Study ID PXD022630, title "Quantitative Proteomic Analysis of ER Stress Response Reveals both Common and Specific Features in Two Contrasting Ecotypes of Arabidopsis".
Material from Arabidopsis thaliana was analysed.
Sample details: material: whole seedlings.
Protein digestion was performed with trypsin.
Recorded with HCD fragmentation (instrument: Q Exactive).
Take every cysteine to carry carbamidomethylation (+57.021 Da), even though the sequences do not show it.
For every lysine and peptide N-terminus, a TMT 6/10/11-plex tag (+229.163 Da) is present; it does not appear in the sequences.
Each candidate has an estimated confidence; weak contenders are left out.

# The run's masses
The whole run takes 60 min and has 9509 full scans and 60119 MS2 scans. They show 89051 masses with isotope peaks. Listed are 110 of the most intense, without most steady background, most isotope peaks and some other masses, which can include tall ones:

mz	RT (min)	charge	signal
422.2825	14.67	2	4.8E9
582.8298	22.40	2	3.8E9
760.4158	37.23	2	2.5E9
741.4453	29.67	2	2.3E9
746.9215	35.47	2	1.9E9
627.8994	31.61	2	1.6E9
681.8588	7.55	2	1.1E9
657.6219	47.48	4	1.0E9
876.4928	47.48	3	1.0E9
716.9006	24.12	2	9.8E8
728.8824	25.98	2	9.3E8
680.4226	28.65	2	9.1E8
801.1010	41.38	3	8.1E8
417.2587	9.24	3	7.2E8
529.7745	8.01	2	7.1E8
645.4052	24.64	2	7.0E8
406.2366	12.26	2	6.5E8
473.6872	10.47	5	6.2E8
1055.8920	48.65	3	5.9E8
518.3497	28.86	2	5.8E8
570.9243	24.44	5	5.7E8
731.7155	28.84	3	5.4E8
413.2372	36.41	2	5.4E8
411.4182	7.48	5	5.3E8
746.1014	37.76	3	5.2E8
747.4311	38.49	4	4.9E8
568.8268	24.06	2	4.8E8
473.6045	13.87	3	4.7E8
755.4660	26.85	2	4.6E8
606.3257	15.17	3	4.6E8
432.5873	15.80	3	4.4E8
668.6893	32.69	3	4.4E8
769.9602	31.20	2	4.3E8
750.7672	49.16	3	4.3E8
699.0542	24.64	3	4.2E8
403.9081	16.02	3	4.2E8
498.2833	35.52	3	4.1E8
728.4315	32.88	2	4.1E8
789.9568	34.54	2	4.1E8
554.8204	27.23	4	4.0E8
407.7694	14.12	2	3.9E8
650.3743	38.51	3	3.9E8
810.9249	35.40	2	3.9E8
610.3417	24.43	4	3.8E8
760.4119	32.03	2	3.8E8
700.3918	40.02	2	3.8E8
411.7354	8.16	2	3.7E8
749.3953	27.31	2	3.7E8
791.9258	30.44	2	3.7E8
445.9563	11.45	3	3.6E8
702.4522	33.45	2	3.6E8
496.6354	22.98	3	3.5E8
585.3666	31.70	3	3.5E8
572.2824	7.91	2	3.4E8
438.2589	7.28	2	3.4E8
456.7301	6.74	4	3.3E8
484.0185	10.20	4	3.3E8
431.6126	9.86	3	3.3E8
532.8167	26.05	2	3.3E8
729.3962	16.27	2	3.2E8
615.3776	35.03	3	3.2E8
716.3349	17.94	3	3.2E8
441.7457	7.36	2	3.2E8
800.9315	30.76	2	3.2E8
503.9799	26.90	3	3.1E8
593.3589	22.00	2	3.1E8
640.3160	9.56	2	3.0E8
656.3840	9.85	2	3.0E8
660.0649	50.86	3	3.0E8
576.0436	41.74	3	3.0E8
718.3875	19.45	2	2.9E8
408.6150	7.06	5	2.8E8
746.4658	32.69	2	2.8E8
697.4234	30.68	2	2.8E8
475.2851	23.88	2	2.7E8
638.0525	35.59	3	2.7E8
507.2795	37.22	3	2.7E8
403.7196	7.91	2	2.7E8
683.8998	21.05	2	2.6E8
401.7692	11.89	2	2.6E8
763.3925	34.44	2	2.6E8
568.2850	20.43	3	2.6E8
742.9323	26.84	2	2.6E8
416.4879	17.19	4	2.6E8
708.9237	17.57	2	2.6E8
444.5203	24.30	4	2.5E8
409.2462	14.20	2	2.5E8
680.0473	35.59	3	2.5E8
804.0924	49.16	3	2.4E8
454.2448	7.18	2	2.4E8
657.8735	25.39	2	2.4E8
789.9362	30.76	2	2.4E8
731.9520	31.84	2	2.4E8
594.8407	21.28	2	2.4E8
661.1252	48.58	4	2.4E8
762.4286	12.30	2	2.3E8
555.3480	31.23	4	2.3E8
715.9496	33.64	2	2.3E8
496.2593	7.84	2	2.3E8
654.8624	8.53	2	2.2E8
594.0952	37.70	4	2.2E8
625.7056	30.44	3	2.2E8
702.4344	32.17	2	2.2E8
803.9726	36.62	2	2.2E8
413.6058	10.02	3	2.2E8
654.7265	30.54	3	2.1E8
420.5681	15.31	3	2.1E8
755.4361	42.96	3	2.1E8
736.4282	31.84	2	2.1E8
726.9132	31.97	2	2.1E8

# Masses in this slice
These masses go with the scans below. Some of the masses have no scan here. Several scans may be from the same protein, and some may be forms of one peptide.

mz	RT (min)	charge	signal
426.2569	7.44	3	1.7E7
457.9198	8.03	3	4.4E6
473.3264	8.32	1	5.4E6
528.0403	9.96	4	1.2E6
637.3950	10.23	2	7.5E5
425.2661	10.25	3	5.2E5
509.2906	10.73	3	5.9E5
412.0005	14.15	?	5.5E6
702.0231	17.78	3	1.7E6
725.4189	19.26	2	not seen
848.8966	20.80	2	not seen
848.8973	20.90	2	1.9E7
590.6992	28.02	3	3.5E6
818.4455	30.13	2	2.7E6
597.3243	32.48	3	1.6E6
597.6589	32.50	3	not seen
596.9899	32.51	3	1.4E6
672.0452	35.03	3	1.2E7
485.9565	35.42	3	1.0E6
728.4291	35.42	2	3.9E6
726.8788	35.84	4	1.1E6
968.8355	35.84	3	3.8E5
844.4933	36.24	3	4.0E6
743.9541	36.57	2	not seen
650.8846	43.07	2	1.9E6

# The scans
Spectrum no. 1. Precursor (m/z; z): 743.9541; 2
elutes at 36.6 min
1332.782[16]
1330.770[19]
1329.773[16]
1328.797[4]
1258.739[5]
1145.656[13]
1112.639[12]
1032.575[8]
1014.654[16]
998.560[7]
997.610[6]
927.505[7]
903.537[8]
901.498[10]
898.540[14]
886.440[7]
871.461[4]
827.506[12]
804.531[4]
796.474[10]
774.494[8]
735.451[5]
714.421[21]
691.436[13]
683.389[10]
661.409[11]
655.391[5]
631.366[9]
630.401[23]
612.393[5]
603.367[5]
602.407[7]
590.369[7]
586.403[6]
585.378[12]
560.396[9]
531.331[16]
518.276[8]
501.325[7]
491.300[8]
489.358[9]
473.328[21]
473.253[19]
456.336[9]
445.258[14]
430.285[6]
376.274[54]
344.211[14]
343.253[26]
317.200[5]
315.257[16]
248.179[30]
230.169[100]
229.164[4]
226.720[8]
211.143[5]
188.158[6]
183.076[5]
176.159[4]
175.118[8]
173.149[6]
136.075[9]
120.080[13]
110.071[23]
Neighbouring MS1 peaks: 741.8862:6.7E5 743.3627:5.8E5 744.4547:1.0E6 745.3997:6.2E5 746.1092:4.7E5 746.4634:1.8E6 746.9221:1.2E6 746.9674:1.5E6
Matched peaks: 230.169: whole tag | 344.211: b1 | 376.274: y1 | 445.258: a2 | 473.253: b2 | 489.358: y2 | 560.396: y3 | 655.391: a4 | 683.389: b4 | 691.436: y4 | 735.451: p-NH3++ | 796.474: b5 | 927.505: b6 | 998.560: b7 | 1014.654: y7
Candidates:
1) NEPLIMALK | 99%
Probably co-isolated: ILEEIAVDK [z=2] - 456.336: b2 | 491.300: y2 | 585.378: b3 | 590.369: y3 | 661.409: y4 | 714.421: b4 | 774.494: y5 | 827.506: b5 | 898.540: b6 | 903.537: y6 | 997.610: b7 | 1032.575: y7 | 1112.639: b8 | 1145.656: y8

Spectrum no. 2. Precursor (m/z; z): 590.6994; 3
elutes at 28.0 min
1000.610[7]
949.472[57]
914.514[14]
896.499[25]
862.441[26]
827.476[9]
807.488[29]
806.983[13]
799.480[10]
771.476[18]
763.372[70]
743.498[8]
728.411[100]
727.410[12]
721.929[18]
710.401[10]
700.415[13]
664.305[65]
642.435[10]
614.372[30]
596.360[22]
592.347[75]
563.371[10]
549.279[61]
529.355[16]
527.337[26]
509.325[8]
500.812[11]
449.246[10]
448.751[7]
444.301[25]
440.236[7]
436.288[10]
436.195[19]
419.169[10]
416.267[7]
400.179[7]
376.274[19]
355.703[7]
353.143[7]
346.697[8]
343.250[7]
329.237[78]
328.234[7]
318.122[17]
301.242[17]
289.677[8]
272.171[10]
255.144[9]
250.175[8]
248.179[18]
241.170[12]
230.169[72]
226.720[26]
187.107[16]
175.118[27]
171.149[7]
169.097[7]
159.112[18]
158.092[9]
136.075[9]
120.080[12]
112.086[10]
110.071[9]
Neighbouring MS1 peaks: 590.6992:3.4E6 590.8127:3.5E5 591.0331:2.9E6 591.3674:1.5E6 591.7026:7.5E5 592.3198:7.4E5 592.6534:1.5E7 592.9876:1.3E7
Matched peaks: 112.086: imm(R-NH3) | 158.092: y1-NH3 | 175.118: y1 | 230.169: whole tag | 255.144: y2-NH3 | 272.171: y2 | 301.242: a1 | 329.237: b1 | 416.267: b2 | 529.355: b3 | 642.435: b4 | 771.476: b5
Candidates:
1) VSLLEEQIKPR | 99%

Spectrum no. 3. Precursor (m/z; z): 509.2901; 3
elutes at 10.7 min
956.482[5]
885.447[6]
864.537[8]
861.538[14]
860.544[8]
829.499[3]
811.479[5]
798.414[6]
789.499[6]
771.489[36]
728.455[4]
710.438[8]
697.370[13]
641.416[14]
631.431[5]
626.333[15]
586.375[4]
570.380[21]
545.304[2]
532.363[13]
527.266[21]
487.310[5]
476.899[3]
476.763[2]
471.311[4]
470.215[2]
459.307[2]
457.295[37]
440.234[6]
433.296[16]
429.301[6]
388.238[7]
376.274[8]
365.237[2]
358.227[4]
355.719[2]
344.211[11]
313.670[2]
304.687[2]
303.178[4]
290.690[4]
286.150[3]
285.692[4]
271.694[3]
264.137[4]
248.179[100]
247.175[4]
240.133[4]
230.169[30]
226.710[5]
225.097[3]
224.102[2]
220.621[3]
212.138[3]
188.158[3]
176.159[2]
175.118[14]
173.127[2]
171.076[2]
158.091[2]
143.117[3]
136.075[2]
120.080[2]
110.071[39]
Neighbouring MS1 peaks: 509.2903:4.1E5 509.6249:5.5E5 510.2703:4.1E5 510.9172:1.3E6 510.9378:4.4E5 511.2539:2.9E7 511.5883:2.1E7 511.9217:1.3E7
Matched peaks: 110.071: imm(H) | 158.091: y1-NH3 | 175.118: y1 | 220.621: y3++ | 225.097: internal SH | 230.169: whole tag | 264.137: y4++ | 286.150: y2-NH3 | 303.178: y2 | 313.670: y5++ | 344.211: b1 | 429.301: a2 | 440.234: y3 | 457.295: b2 | 527.266: y4 | 570.380: b3 | 626.333: y5 | 641.416: b4 | 697.370: y6 | 710.438: b5-H2O | 798.414: y7 | 811.479: b6-H2O | 829.499: b6 | 885.447: y8 | 956.482: y9
Candidates:
1) NLIASTAVSHQR | 99%

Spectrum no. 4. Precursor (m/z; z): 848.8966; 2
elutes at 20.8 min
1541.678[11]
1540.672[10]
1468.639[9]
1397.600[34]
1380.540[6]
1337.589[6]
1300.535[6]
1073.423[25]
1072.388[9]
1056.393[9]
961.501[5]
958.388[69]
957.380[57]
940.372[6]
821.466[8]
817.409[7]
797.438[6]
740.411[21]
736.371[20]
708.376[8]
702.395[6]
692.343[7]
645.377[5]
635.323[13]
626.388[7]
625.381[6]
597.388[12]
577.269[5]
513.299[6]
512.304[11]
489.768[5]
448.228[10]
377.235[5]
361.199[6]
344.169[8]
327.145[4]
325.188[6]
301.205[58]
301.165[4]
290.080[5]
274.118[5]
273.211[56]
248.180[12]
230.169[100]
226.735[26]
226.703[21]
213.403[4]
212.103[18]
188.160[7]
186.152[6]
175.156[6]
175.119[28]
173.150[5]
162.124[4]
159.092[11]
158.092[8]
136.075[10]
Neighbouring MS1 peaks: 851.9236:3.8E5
Matched peaks: 136.075: imm(Y) | 158.092: y1-NH3 | 159.092: imm(W) | 175.119: y1 | 230.169: whole tag | 273.211: a1 | 301.205: b1 | 325.188: internal PNL | 344.169: y2-NH3 | 361.199: y2 | 448.228: y3 | 512.304: b3 | 513.299: b3 isotope | 577.269: y4 | 597.388: a4 | 625.381: b4 | 740.411: b5 | 797.438: b6 | 940.372: y7-NH3 | 957.380: y7 | 958.388: y7 isotope | 1072.388: y8
Candidates:
1) APNLN[Deamidated]GYCESWR | 99%

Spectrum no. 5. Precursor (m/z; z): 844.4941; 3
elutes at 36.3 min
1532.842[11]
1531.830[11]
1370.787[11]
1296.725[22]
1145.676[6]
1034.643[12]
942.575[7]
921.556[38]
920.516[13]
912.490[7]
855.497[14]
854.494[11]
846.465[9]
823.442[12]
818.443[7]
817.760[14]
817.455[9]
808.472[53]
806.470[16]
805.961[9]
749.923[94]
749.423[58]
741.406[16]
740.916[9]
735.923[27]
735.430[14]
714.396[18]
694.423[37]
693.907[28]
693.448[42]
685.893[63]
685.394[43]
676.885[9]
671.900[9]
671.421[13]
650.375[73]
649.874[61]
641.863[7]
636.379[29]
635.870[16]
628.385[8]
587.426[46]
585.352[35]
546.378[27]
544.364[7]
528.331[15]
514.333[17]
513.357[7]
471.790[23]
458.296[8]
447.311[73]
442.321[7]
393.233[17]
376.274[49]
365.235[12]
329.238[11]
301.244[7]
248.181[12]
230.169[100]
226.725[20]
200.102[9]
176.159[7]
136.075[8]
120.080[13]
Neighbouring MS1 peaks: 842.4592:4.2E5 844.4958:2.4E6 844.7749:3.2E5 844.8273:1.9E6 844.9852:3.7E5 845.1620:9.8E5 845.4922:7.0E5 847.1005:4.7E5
Matched peaks: 120.080: imm(F) | 200.102: internal AQ | 230.169: whole tag | 376.274: y1 | 447.311: y2 | 471.790: b5++ | 528.331: b6++ | 546.378: y3 | 585.352: b7++ | 587.426: b1 | 649.874: b8++ | 650.375: b8++ isotope | 676.885: b9-NH3++ | 685.394: b9++ | 685.893: b9++ isotope | 693.448: y4 | 749.423: b10++ | 749.923: b10++ isotope | 805.961: b11++ | 806.470: b11++ isotope | 808.472: y5 | 921.556: y6 | 942.575: b5 | 1034.643: y7 | 1145.676: y8-NH3
Candidates:
1) KPGSNLNEAQIIDFVAK | 99%

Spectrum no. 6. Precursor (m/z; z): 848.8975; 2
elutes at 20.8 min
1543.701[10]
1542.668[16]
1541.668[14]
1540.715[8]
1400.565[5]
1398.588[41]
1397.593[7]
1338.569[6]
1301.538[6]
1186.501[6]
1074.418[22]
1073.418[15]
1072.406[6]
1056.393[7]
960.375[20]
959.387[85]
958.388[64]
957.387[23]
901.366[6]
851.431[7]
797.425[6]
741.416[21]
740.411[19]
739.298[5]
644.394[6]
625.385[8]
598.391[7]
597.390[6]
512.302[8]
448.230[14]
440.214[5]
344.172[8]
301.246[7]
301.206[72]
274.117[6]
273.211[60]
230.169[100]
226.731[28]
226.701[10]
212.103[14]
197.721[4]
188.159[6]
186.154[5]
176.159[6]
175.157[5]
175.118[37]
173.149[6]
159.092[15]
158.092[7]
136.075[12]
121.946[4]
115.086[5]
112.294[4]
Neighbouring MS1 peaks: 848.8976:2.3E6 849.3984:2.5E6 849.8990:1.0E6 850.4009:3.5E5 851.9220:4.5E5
The same precursor as scan 4 and at about the same time. Shared peaks include that scan's b3, b4, b5, b6, y1, y3, y7 and y8.
Matched peaks: 136.075: imm(Y) | 158.092: y1-NH3 | 159.092: imm(W) | 175.118: y1 | 230.169: whole tag | 273.211: a1 | 301.206: b1 | 344.172: y2-NH3 | 440.214: internal PNLN[Deamidated] | 448.230: y3 | 512.302: b3 | 597.390: a4 | 625.385: b4 | 740.411: b5 | 797.425: b6 | 957.387: y7 | 1072.406: y8
Candidates:
1) APNLN[Deamidated]GYCESWR | 99%

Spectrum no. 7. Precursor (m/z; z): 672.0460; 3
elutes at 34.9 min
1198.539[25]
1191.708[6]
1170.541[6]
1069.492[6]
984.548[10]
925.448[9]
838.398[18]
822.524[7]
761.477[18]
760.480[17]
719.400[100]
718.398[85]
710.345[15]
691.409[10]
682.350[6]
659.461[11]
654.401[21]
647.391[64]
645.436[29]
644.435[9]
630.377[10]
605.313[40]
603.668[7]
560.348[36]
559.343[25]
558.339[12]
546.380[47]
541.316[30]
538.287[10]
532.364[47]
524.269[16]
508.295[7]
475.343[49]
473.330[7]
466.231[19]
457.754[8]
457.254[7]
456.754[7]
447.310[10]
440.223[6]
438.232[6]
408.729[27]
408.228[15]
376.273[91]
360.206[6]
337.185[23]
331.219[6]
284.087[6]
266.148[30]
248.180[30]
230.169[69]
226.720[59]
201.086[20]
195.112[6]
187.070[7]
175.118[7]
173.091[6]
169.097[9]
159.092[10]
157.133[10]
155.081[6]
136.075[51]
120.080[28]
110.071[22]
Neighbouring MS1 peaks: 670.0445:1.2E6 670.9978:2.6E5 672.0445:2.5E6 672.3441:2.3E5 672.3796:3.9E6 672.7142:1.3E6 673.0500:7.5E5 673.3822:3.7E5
Matched peaks: 230.169: whole tag | 331.219: b1 | 376.273: y1 | 408.729: b5++ | 447.310: y2 | 457.254: b6++ | 457.754: b6++ isotope | 558.339: y3-H2O | 559.343: y3-NH3 | 630.377: y4-NH3 | 647.391: y4 | 760.480: y5
Candidates:
1) TIERSPDPELAEAK | 80%
2) another sequence or form | 20%

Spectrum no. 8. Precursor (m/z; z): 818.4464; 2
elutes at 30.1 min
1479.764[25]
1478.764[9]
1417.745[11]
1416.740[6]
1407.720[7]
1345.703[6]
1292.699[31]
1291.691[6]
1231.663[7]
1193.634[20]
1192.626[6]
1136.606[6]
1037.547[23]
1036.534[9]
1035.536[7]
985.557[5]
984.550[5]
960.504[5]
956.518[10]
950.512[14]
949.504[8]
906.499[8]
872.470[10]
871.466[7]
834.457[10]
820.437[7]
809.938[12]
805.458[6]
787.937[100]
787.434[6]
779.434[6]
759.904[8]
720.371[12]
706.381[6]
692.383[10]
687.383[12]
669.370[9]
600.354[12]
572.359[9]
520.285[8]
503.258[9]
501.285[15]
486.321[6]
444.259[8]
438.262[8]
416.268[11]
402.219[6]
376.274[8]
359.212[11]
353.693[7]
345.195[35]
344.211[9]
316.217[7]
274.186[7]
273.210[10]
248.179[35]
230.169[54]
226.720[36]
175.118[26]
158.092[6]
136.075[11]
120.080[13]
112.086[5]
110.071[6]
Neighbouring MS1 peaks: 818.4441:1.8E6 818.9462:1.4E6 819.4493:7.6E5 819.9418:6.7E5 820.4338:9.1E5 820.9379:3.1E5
Matched peaks: 112.086: imm(R-NH3) | 120.080: imm(F) | 158.092: y1-NH3 | 175.118: y1 | 230.169: whole tag | 345.195: b1 | 416.268: a2 | 444.259: b2 | 501.285: b3 | 572.359: a4 | 600.354: b4 | 669.370: b5-H2O | 687.383: b5 | 809.938: p-NH3++ | 871.466: b7 | 949.504: y9 | 984.550: b8 | 985.557: b8 isotope | 1036.534: y10 | 1192.626: y12 | 1291.691: y13
Candidates:
1) DVGVSPSIVGSFSR | 99%

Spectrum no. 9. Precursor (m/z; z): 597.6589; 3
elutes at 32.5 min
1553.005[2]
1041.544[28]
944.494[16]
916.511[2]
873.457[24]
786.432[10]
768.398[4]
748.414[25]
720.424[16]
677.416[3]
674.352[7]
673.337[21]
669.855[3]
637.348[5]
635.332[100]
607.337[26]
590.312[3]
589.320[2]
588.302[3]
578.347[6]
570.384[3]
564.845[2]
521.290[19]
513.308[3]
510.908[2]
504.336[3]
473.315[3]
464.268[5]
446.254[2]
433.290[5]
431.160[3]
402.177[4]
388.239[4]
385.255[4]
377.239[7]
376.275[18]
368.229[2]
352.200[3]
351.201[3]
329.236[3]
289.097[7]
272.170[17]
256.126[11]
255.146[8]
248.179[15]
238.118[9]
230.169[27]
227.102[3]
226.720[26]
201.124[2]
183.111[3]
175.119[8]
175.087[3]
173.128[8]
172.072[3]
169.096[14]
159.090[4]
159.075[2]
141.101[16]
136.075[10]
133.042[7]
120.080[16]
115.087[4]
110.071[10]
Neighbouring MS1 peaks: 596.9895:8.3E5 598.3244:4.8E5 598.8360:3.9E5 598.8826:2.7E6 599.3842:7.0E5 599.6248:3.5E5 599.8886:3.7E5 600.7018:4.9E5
Matched peaks: 120.080: imm(F) | 133.042: imm(C(cam)) | 141.101: internal PA-CO | 159.075: internal AS | 169.096: internal PA | 172.072: internal GN | 173.128: internal SI-CO | 175.119: y1 | 183.111: internal SI-H2O | 201.124: internal SI | 230.169: whole tag | 238.118: internal PAS-H2O | 255.146: y2-NH3 | 256.126: internal PAS | 272.170: y2 | 289.097: internal CQ | 368.229: y3-NH3 | 377.239: b1 | 385.255: y3 | 402.177: internal ICQ | 446.254: b2-H2O | 464.268: b2 | 513.308: y4 | 521.290: b3 | 607.337: a4 | 635.332: b4 | 673.337: y5 | 674.352: y5 isotope | 720.424: a5 | 748.414: b5 | 786.432: y6 | 873.457: y7 | 916.511: b7 | 944.494: y8 | 1041.544: y9
Candidates:
1) FSGNIPASICQLPR with an M+2 precursor | 99%

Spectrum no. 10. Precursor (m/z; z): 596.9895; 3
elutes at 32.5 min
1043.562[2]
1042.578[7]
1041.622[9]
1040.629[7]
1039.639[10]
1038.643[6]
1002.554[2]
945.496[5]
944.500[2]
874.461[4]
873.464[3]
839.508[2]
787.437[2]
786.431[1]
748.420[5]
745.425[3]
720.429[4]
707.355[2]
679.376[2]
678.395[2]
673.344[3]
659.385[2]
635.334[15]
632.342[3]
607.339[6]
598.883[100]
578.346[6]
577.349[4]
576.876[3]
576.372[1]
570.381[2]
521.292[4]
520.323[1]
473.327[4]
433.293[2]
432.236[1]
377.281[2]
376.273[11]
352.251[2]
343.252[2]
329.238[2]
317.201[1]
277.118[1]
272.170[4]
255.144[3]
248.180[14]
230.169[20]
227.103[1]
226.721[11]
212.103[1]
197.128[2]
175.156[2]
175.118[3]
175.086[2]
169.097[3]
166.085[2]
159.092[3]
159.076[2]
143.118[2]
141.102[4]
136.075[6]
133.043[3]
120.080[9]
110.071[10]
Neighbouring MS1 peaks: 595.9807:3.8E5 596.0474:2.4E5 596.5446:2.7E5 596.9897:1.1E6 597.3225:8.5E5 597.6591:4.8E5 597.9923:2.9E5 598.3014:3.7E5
Matched peaks: 120.080: imm(F) | 133.043: imm(C(cam)) | 175.118: y1 | 230.169: whole tag | 255.144: y2-NH3 | 272.170: y2 | 521.292: b3 | 607.339: a4 | 635.334: b4 | 673.344: y5 | 720.429: a5 | 748.420: b5 | 786.431: y6 | 873.464: y7 | 944.500: y8
Candidates:
1) FSGNIPASICQLPR | 90%

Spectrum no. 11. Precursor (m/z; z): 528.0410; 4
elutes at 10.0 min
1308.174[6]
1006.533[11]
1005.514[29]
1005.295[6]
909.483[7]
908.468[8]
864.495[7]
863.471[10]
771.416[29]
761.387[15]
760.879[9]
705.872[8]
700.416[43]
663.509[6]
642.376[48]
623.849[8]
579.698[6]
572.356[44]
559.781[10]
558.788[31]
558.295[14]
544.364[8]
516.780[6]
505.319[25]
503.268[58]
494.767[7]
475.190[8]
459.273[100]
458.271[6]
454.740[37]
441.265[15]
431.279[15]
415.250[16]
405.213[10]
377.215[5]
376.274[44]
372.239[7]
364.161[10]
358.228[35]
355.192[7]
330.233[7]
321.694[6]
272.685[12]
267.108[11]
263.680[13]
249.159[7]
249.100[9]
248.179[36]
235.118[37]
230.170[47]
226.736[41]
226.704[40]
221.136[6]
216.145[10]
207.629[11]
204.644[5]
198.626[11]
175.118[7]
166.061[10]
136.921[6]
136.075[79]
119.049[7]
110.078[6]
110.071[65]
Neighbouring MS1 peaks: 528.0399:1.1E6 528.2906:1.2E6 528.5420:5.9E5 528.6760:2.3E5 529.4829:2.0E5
Matched peaks: 110.071: imm(H) | 136.075: imm(Y) | 230.170: whole tag | 235.118: internal PH | 249.100: internal HE-H2O | 267.108: internal HE | 321.694: y3++ | 330.233: a1 | 358.228: b1 | 364.161: internal PHE | 376.274: y1 | 405.213: internal IQY | 431.279: a2 | 441.265: b2-H2O | 454.740: y5++ | 459.273: b2 | 503.268: y6++ | 505.319: y2 | 544.364: a3 | 558.295: y7-H2O++ | 558.788: y7-NH3++ | 572.356: b3 | 623.849: y8++ | 642.376: y3 | 700.416: b4 | 760.879: y10-NH3++ | 761.387: y10-NH3++ isotope | 771.416: y4 | 863.471: b5 | 908.468: y5 | 909.483: y5 isotope | 1005.514: y6 | 1006.533: y6 isotope
Candidates:
1) QTIQYIQPHEHEK | 99%

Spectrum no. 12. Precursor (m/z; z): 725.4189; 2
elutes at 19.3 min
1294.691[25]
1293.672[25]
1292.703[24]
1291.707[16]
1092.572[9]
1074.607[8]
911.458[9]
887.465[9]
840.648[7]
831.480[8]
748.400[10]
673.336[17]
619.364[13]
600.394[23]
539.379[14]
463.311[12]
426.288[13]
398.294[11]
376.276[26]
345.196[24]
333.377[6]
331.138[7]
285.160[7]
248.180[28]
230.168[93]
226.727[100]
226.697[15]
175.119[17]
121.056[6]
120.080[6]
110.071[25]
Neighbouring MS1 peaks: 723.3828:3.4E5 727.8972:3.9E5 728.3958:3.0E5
Matched peaks: 230.168: whole tag | 376.276: y1 | 398.294: a2 | 426.288: b2 | 539.379: b3 | 619.364: y3 | 748.400: y4 | 831.480: b5 | 911.458: y5 | 1074.607: b7
Candidates:
1) PVLYEQDK | 95%

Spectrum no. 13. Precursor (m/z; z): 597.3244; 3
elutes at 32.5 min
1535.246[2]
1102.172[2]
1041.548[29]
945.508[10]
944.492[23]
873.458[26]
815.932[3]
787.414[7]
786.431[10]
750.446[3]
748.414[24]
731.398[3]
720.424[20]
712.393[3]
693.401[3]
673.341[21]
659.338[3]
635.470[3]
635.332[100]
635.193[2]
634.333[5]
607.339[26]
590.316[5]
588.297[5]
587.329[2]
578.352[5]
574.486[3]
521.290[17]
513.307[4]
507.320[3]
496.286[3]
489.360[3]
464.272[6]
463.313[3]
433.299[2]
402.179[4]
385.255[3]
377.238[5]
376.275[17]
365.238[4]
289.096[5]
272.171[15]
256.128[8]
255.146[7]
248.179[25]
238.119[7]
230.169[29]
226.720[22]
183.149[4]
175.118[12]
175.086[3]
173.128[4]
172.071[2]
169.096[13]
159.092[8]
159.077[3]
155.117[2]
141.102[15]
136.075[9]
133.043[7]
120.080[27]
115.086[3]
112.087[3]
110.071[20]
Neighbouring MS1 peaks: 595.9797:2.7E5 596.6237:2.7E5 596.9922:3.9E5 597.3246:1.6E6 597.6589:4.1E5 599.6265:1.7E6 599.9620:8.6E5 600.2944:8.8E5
Matched peaks: 112.087: imm(R-NH3) | 120.080: imm(F) | 133.043: imm(C(cam)) | 141.102: internal PA-CO | 159.077: internal AS | 169.096: internal PA | 172.071: internal GN | 175.118: y1 | 230.169: whole tag | 238.119: internal PAS-H2O | 255.146: y2-NH3 | 256.128: internal PAS | 272.171: y2 | 289.096: internal CQ | 377.238: b1 | 385.255: y3 | 402.179: internal ICQ | 464.272: b2 | 496.286: y4-NH3 | 513.307: y4 | 521.290: b3 | 607.339: a4 | 635.332: b4 | 673.341: y5 | 720.424: a5 | 731.398: b5-NH3 | 748.414: b5 | 786.431: y6 | 873.458: y7 | 944.492: y8 | 945.508: y8 isotope | 1041.548: y9
Candidates:
1) FSGNIPASICQLPR with an M+1 precursor | 99%

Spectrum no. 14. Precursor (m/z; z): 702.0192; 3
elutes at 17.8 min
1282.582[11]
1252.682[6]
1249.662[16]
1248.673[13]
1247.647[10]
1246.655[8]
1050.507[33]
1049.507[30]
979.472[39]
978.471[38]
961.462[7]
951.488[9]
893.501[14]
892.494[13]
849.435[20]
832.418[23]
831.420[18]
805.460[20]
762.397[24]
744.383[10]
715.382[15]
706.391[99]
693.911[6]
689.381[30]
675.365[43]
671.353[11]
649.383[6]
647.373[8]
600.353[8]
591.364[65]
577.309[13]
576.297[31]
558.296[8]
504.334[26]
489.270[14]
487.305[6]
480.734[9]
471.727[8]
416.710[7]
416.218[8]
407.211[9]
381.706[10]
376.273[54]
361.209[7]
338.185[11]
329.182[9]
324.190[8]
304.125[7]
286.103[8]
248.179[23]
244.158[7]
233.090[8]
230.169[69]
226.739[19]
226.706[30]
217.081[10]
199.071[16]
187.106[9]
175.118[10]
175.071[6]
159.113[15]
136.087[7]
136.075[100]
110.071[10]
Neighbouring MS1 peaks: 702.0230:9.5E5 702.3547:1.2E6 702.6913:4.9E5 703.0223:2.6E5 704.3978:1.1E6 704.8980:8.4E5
Matched peaks: 136.075: imm(Y) | 159.113: internal SV-CO | 175.071: internal SS | 187.106: internal SV | 199.071: internal SE-H2O | 217.081: internal SE | 230.169: whole tag | 244.158: y2-NH3++ | 361.209: b1 | 376.273: y1 | 487.305: y2-NH3 | 489.270: b2 | 504.334: y2 | 558.296: b3-H2O | 576.297: b3 | 577.309: b3 isotope | 591.364: y3 | 647.373: a4 | 675.365: b4 | 706.391: y4 | 744.383: b5-H2O | 762.397: b5 | 805.460: y5 | 831.420: b6-H2O | 849.435: b6 | 892.494: y6 | 893.501: y6 isotope | 978.471: b7 | 979.472: b7 isotope | 1049.507: b8 | 1050.507: b8 isotope | 1282.582: b10-NH3
Candidates:
1) MQSVSSEAYSVN[Deamidated]SQK | 90%

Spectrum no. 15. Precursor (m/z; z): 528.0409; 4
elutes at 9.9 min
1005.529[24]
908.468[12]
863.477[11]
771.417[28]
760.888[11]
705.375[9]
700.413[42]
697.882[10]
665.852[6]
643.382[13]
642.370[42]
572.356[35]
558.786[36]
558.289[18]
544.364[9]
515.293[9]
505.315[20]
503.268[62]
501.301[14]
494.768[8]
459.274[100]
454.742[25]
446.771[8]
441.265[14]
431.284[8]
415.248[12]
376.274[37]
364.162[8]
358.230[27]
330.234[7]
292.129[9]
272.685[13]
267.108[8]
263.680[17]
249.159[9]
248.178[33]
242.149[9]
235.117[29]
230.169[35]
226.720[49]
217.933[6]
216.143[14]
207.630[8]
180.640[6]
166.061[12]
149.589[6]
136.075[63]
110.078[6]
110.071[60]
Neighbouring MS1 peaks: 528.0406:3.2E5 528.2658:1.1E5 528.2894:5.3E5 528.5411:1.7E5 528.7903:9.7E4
The same precursor as scan 11 and at about the same time. Shared peaks include that scan's y1, y2, y3, y4, y5, y5++, y6 and y6++.
Matched peaks: 110.071: imm(H) | 136.075: imm(Y) | 230.169: whole tag | 235.117: internal PH | 242.149: internal IQ | 267.108: internal HE | 292.129: internal QY | 330.234: a1 | 358.230: b1 | 364.162: internal PHE | 376.274: y1 | 431.284: a2 | 441.265: b2-H2O | 454.742: y5++ | 459.274: b2 | 503.268: y6++ | 505.315: y2 | 544.364: a3 | 558.289: y7-H2O++ | 558.786: y7-NH3++ | 572.356: b3 | 642.370: y3 | 643.382: y3 isotope | 700.413: b4 | 705.375: y9++ | 760.888: y10-NH3++ | 771.417: y4 | 863.477: b5 | 908.468: y5 | 1005.529: y6
Candidates:
1) QTIQYIQPHEHEK | 99%

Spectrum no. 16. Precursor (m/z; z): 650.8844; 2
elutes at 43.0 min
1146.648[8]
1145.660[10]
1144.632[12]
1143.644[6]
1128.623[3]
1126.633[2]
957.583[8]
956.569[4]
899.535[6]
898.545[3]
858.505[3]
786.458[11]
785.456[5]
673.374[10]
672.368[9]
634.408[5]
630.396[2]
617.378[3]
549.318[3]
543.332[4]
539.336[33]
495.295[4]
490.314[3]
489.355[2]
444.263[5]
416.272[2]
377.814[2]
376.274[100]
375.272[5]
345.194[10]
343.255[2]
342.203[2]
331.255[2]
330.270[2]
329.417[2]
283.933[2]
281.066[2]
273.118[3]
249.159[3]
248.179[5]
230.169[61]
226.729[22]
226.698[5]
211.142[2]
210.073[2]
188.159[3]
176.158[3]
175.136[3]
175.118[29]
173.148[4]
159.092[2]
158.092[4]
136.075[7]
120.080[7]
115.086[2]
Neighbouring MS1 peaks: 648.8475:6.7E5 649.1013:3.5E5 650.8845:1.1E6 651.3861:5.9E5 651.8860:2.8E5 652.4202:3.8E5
Matched peaks: 158.092: y1-NH3 | 175.118: y1 | 230.169: whole tag | 273.118: y2-NH3 | 345.194: b1 | 416.272: a2 | 444.263: b2 | 543.332: b3 | 672.368: b4 | 785.456: b5 | 898.545: b6 | 956.569: y8 | 1126.633: b8
Candidates:
1) DVVELLLDR | 99%

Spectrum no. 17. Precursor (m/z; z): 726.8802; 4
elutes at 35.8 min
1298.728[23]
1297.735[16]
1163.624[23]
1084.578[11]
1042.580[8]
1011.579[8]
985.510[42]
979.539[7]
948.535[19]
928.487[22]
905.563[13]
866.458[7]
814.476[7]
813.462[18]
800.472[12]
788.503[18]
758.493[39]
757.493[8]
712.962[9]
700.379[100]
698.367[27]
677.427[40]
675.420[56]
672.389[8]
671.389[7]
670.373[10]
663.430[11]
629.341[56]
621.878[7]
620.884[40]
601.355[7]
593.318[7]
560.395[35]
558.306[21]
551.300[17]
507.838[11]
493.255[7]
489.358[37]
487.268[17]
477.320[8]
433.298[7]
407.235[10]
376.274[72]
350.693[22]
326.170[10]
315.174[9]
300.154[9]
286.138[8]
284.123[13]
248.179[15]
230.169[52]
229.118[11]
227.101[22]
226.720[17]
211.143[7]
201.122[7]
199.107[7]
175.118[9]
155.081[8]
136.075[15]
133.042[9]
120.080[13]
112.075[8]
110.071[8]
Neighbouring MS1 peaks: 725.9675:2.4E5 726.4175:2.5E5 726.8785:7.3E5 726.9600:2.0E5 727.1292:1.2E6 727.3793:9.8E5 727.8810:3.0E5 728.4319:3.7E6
Matched peaks: 133.042: imm(C(cam)) | 155.081: internal GP | 199.107: internal PE-CO | 201.122: internal VT | 227.101: internal PE | 229.118: internal LD | 230.169: whole tag | 284.123: internal GPE | 286.138: internal LDG | 300.154: internal ALD | 326.170: internal PEV | 376.274: y1 | 487.268: b3 | 489.358: y2 | 558.306: b4 | 560.395: y3 | 601.355: a5 | 629.341: b5 | 672.389: a6 | 675.420: y4 | 700.379: b6 | 788.503: y5 | 813.462: b7 | 814.476: b7 isotope | 928.487: b8 | 948.535: y6 | 985.510: b9 | 1084.578: b10 | 1163.624: y8
Candidates:
1) AADAAALDGVTSSGPEVSQCIDALK | 99%

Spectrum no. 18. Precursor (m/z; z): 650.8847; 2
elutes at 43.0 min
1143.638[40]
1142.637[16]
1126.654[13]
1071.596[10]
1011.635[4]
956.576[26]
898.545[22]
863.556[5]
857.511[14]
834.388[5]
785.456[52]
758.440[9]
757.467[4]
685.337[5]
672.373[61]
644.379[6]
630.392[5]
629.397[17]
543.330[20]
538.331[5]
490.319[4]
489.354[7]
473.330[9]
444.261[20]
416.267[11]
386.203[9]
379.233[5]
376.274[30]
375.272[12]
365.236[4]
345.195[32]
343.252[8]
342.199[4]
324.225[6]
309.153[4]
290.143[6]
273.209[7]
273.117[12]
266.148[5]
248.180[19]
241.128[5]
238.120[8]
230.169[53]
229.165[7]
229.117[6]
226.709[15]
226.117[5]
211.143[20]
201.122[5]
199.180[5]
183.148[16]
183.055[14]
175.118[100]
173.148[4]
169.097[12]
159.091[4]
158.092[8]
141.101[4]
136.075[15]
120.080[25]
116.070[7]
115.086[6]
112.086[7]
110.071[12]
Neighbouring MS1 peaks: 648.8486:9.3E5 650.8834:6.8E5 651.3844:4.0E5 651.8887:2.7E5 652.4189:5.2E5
Same precursor as scan 16 and at about the same time. The peaks in common include scan 16's b2, b3, b4, b5, b6, b8, y1 and y8.
Matched peaks: 112.086: imm(R-NH3) | 158.092: y1-NH3 | 175.118: y1 | 201.122: internal VE-CO | 229.117: internal VE | 230.169: whole tag | 273.117: y2-NH3 | 290.143: y2 | 342.199: internal VEL | 345.195: b1 | 386.203: y3-NH3 | 416.267: a2 | 444.261: b2 | 543.330: b3 | 629.397: y5 | 630.392: y5 isotope | 644.379: a4 | 672.373: b4 | 757.467: a5 | 758.440: y6 | 785.456: b5 | 857.511: y7 | 898.545: b6 | 956.576: y8 | 1011.635: b7 | 1126.654: b8
Candidates:
1) DVVELLLDR | 99%

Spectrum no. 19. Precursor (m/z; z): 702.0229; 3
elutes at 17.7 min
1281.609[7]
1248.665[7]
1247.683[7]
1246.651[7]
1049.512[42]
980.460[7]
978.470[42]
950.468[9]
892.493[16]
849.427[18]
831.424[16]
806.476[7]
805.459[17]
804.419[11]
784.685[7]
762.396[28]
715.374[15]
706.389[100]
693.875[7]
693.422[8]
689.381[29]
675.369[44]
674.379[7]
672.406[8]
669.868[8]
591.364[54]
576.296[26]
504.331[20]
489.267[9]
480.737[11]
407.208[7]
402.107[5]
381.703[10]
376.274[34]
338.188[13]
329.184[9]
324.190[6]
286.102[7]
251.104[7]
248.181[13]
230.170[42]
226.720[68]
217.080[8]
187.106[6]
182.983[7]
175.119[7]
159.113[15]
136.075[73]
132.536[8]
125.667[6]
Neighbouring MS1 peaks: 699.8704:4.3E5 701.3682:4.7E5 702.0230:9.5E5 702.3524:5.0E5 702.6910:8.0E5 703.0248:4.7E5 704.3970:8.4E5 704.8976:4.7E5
The same precursor as scan 14 and at about the same time. Shared peaks include that scan's b7, b8, y1, y2, y3, y4, y5 and y6.
Matched peaks: 136.075: imm(Y) | 159.113: internal SV-CO | 187.106: internal SV | 217.080: internal SE | 230.170: whole tag | 251.104: internal YS | 376.274: y1 | 489.267: b2 | 504.331: y2 | 576.296: b3 | 591.364: y3 | 675.369: b4 | 706.389: y4 | 762.396: b5 | 805.459: y5 | 806.476: y5 isotope | 831.424: b6-H2O | 849.427: b6 | 892.493: y6 | 950.468: a7 | 978.470: b7 | 1049.512: b8 | 1281.609: b10-H2O
Candidates:
1) MQSVSSEAYSVN[Deamidated]SQK | 99%

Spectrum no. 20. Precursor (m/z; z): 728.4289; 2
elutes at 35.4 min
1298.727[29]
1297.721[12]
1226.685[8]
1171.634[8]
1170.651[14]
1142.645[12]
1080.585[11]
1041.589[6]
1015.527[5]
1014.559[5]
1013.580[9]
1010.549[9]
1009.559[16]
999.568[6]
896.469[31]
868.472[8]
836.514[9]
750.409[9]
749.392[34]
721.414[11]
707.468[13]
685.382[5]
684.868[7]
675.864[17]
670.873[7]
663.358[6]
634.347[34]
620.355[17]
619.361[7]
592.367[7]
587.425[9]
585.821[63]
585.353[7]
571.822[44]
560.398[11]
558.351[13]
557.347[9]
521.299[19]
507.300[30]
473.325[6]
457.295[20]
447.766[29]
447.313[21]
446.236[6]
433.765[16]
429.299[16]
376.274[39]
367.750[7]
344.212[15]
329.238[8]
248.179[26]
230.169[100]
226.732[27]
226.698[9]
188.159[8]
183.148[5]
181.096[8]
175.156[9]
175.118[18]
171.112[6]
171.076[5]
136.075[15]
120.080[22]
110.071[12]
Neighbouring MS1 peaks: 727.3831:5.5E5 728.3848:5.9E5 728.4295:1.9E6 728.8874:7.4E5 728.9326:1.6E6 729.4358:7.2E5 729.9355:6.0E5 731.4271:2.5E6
Matched peaks: 120.080: imm(F) | 136.075: imm(Y) | 230.169: whole tag | 344.212: b2 | 376.274: y1 | 429.299: a3 | 447.313: y2 | 457.295: b3 | 560.398: y3 | 585.353: y8++ | 592.367: a4 | 620.355: b4 | 707.468: y4 | 721.414: a5 | 749.392: b5 | 836.514: y5 | 868.472: a6 | 896.469: b6 | 999.568: y6 | 1009.559: b7 | 1010.549: b7 isotope | 1080.585: b8
Candidates:
1) GGLYEFIAK | 99%

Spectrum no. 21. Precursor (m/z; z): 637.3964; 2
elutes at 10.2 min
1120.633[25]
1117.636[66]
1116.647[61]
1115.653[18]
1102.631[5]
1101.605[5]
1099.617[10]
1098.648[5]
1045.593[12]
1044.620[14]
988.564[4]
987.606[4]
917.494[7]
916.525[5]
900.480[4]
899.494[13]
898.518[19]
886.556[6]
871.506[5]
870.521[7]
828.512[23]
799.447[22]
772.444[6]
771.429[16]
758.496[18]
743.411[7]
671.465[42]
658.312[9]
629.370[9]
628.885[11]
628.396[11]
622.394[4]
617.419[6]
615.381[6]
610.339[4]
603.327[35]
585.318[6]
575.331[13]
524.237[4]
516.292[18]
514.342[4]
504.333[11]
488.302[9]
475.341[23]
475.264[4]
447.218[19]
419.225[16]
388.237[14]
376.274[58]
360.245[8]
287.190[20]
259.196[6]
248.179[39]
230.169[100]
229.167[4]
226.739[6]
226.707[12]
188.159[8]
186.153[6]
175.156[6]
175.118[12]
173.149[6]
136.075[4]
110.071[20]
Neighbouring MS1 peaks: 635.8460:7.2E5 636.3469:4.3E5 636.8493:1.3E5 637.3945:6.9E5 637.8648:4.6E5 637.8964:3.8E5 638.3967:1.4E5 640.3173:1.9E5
Matched peaks: 230.169: whole tag | 259.196: a1 | 287.190: b1 | 360.245: a2 | 376.274: y1 | 388.237: b2 | 475.341: y2 | 488.302: a3 | 516.292: b3 | 575.331: a4 | 585.318: b4-H2O | 603.327: b4 | 628.396: p-H2O++ | 628.885: p-NH3++ | 671.465: y4 | 758.496: y5 | 799.447: b6 | 870.521: a7 | 886.556: y6 | 898.518: b7 | 987.606: y7
Candidates:
1) GTQSPVVK | 99%

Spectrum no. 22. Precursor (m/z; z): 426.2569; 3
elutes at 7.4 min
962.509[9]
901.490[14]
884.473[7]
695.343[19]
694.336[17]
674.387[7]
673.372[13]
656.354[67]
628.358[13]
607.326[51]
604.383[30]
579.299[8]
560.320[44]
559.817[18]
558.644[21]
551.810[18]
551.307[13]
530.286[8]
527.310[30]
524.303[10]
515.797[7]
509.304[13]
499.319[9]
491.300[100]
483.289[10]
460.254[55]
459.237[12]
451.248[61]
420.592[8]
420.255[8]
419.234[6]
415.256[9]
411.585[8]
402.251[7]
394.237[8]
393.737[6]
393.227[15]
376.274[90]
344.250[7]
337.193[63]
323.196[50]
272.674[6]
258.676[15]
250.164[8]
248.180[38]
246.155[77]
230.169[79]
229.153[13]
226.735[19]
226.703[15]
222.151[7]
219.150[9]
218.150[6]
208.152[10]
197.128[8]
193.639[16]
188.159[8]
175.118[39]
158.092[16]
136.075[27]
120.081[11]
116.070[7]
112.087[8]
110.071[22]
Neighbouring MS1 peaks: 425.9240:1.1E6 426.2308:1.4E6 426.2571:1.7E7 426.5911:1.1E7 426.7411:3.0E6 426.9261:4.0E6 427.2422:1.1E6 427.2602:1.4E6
Matched peaks: 112.087: imm(R-NH3) | 193.639: b1++ | 222.151: b2++ | 230.169: whole tag | 246.155: y2++ | 272.674: b3++ | 337.193: b4++ | 376.274: y1 | 393.737: b5++ | 420.255: p-H2O+++ | 420.592: p-H2O+++ isotope | 451.248: b6++ | 491.300: y2 | 527.310: b3-NH3 | 604.383: y3 | 656.354: b4-NH3 | 884.473: b6-NH3 | 901.490: b6
Candidates:
1) RGTEIDK | 99%

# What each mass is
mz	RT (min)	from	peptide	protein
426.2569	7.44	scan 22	RGTEIDK	ATP:AMP phosphotransferase (A0A7G2FIH1)
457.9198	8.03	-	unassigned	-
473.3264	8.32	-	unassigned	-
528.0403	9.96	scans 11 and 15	QTIQYIQPHEHEK	At1g10490 (or a close relative)
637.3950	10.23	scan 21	GTQSPVVK	ATP:AMP phosphotransferase (A0A7G2FIH1)
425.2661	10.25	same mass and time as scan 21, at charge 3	GTQSPVVK	ATP:AMP phosphotransferase (A0A7G2FIH1)
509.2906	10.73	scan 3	NLIASTAVSHQR	ATP:AMP phosphotransferase (A0A7G2FIH1)
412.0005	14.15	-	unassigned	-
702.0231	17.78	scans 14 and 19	MQSVSSEAYSVN[Deamidated]SQK	hypothetical protein (A0A7G2ECK2)
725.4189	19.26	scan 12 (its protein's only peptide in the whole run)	PVLYEQDK	MAIN (rests on one peptide)
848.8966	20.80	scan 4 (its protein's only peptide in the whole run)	APNLN[Deamidated]GYCESWR	Cellulose synthase (A0A7G2FHE6) (rests on one peptide)
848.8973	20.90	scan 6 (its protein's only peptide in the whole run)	APNLN[Deamidated]GYCESWR	Cellulose synthase (A0A7G2FHE6) (rests on one peptide)
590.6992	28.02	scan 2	VSLLEEQIKPR	At1g10490
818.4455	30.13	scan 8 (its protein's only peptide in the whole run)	DVGVSPSIVGSFSR	Ubiquinone biosynthesis protein (Q9LMB3) (rests on one peptide)
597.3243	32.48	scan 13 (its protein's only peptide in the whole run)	FSGNIPASICQLPR with an M+1 precursor	Cell wall hydroxyproline-rich glycoprotein (A0A178UV52) (rests on one peptide)
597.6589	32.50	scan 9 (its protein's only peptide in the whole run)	FSGNIPASICQLPR with an M+2 precursor	Cell wall hydroxyproline-rich glycoprotein (A0A178UV52) (rests on one peptide)
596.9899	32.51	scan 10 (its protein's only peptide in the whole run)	FSGNIPASICQLPR	Cell wall hydroxyproline-rich glycoprotein (A0A178UV52) (rests on one peptide)
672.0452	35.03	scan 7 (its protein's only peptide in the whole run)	TIERSPDPELAEAK (uncertain)	hypothetical protein (A0A7G2FH98), if the peptide is right (rests on one peptide)
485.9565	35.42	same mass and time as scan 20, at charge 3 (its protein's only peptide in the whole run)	GGLYEFIAK	PFK6 (rests on one peptide)
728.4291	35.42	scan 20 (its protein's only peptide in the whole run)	GGLYEFIAK	PFK6 (rests on one peptide)
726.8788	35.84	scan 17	AADAAALDGVTSSGPEVSQCIDALK	hypothetical protein (A0A7G2ECK2)
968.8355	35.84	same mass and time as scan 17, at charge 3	AADAAALDGVTSSGPEVSQCIDALK	hypothetical protein (A0A7G2ECK2)
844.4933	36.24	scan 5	KPGSNLNEAQIIDFVAK	ATP:AMP phosphotransferase (A0A7G2FIH1)
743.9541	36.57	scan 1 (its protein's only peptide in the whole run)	NEPLIMALK	Nicalin (A0A654FDL4) (rests on one peptide)
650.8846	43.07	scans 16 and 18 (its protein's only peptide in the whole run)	DVVELLLDR	BHP (rests on one peptide)

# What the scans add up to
- Scans 2, 11 and 15: 2 peptides of RNA cytidine acetyltransferase 1 (At1g10490, Q9XIK4). These scans cover residues 365-377 and 672-682 of its 1028 residues. 1 of the peptides could also come from a close relative.
- Scans 3, 5, 21 and 22: 4 peptides of ATP:AMP phosphotransferase (AT9943_LOCUS22941, A0A7G2FIH1). These scans cover residues 724-731, 813-819, 1666-1677 and 1942-1958 of its 2539 residues.
- Scans 14, 17 and 19: 2 peptides of hypothetical protein (AT9943_LOCUS8860, A0A7G2ECK2). These scans cover residues 120-134 and 363-387 of its 726 residues.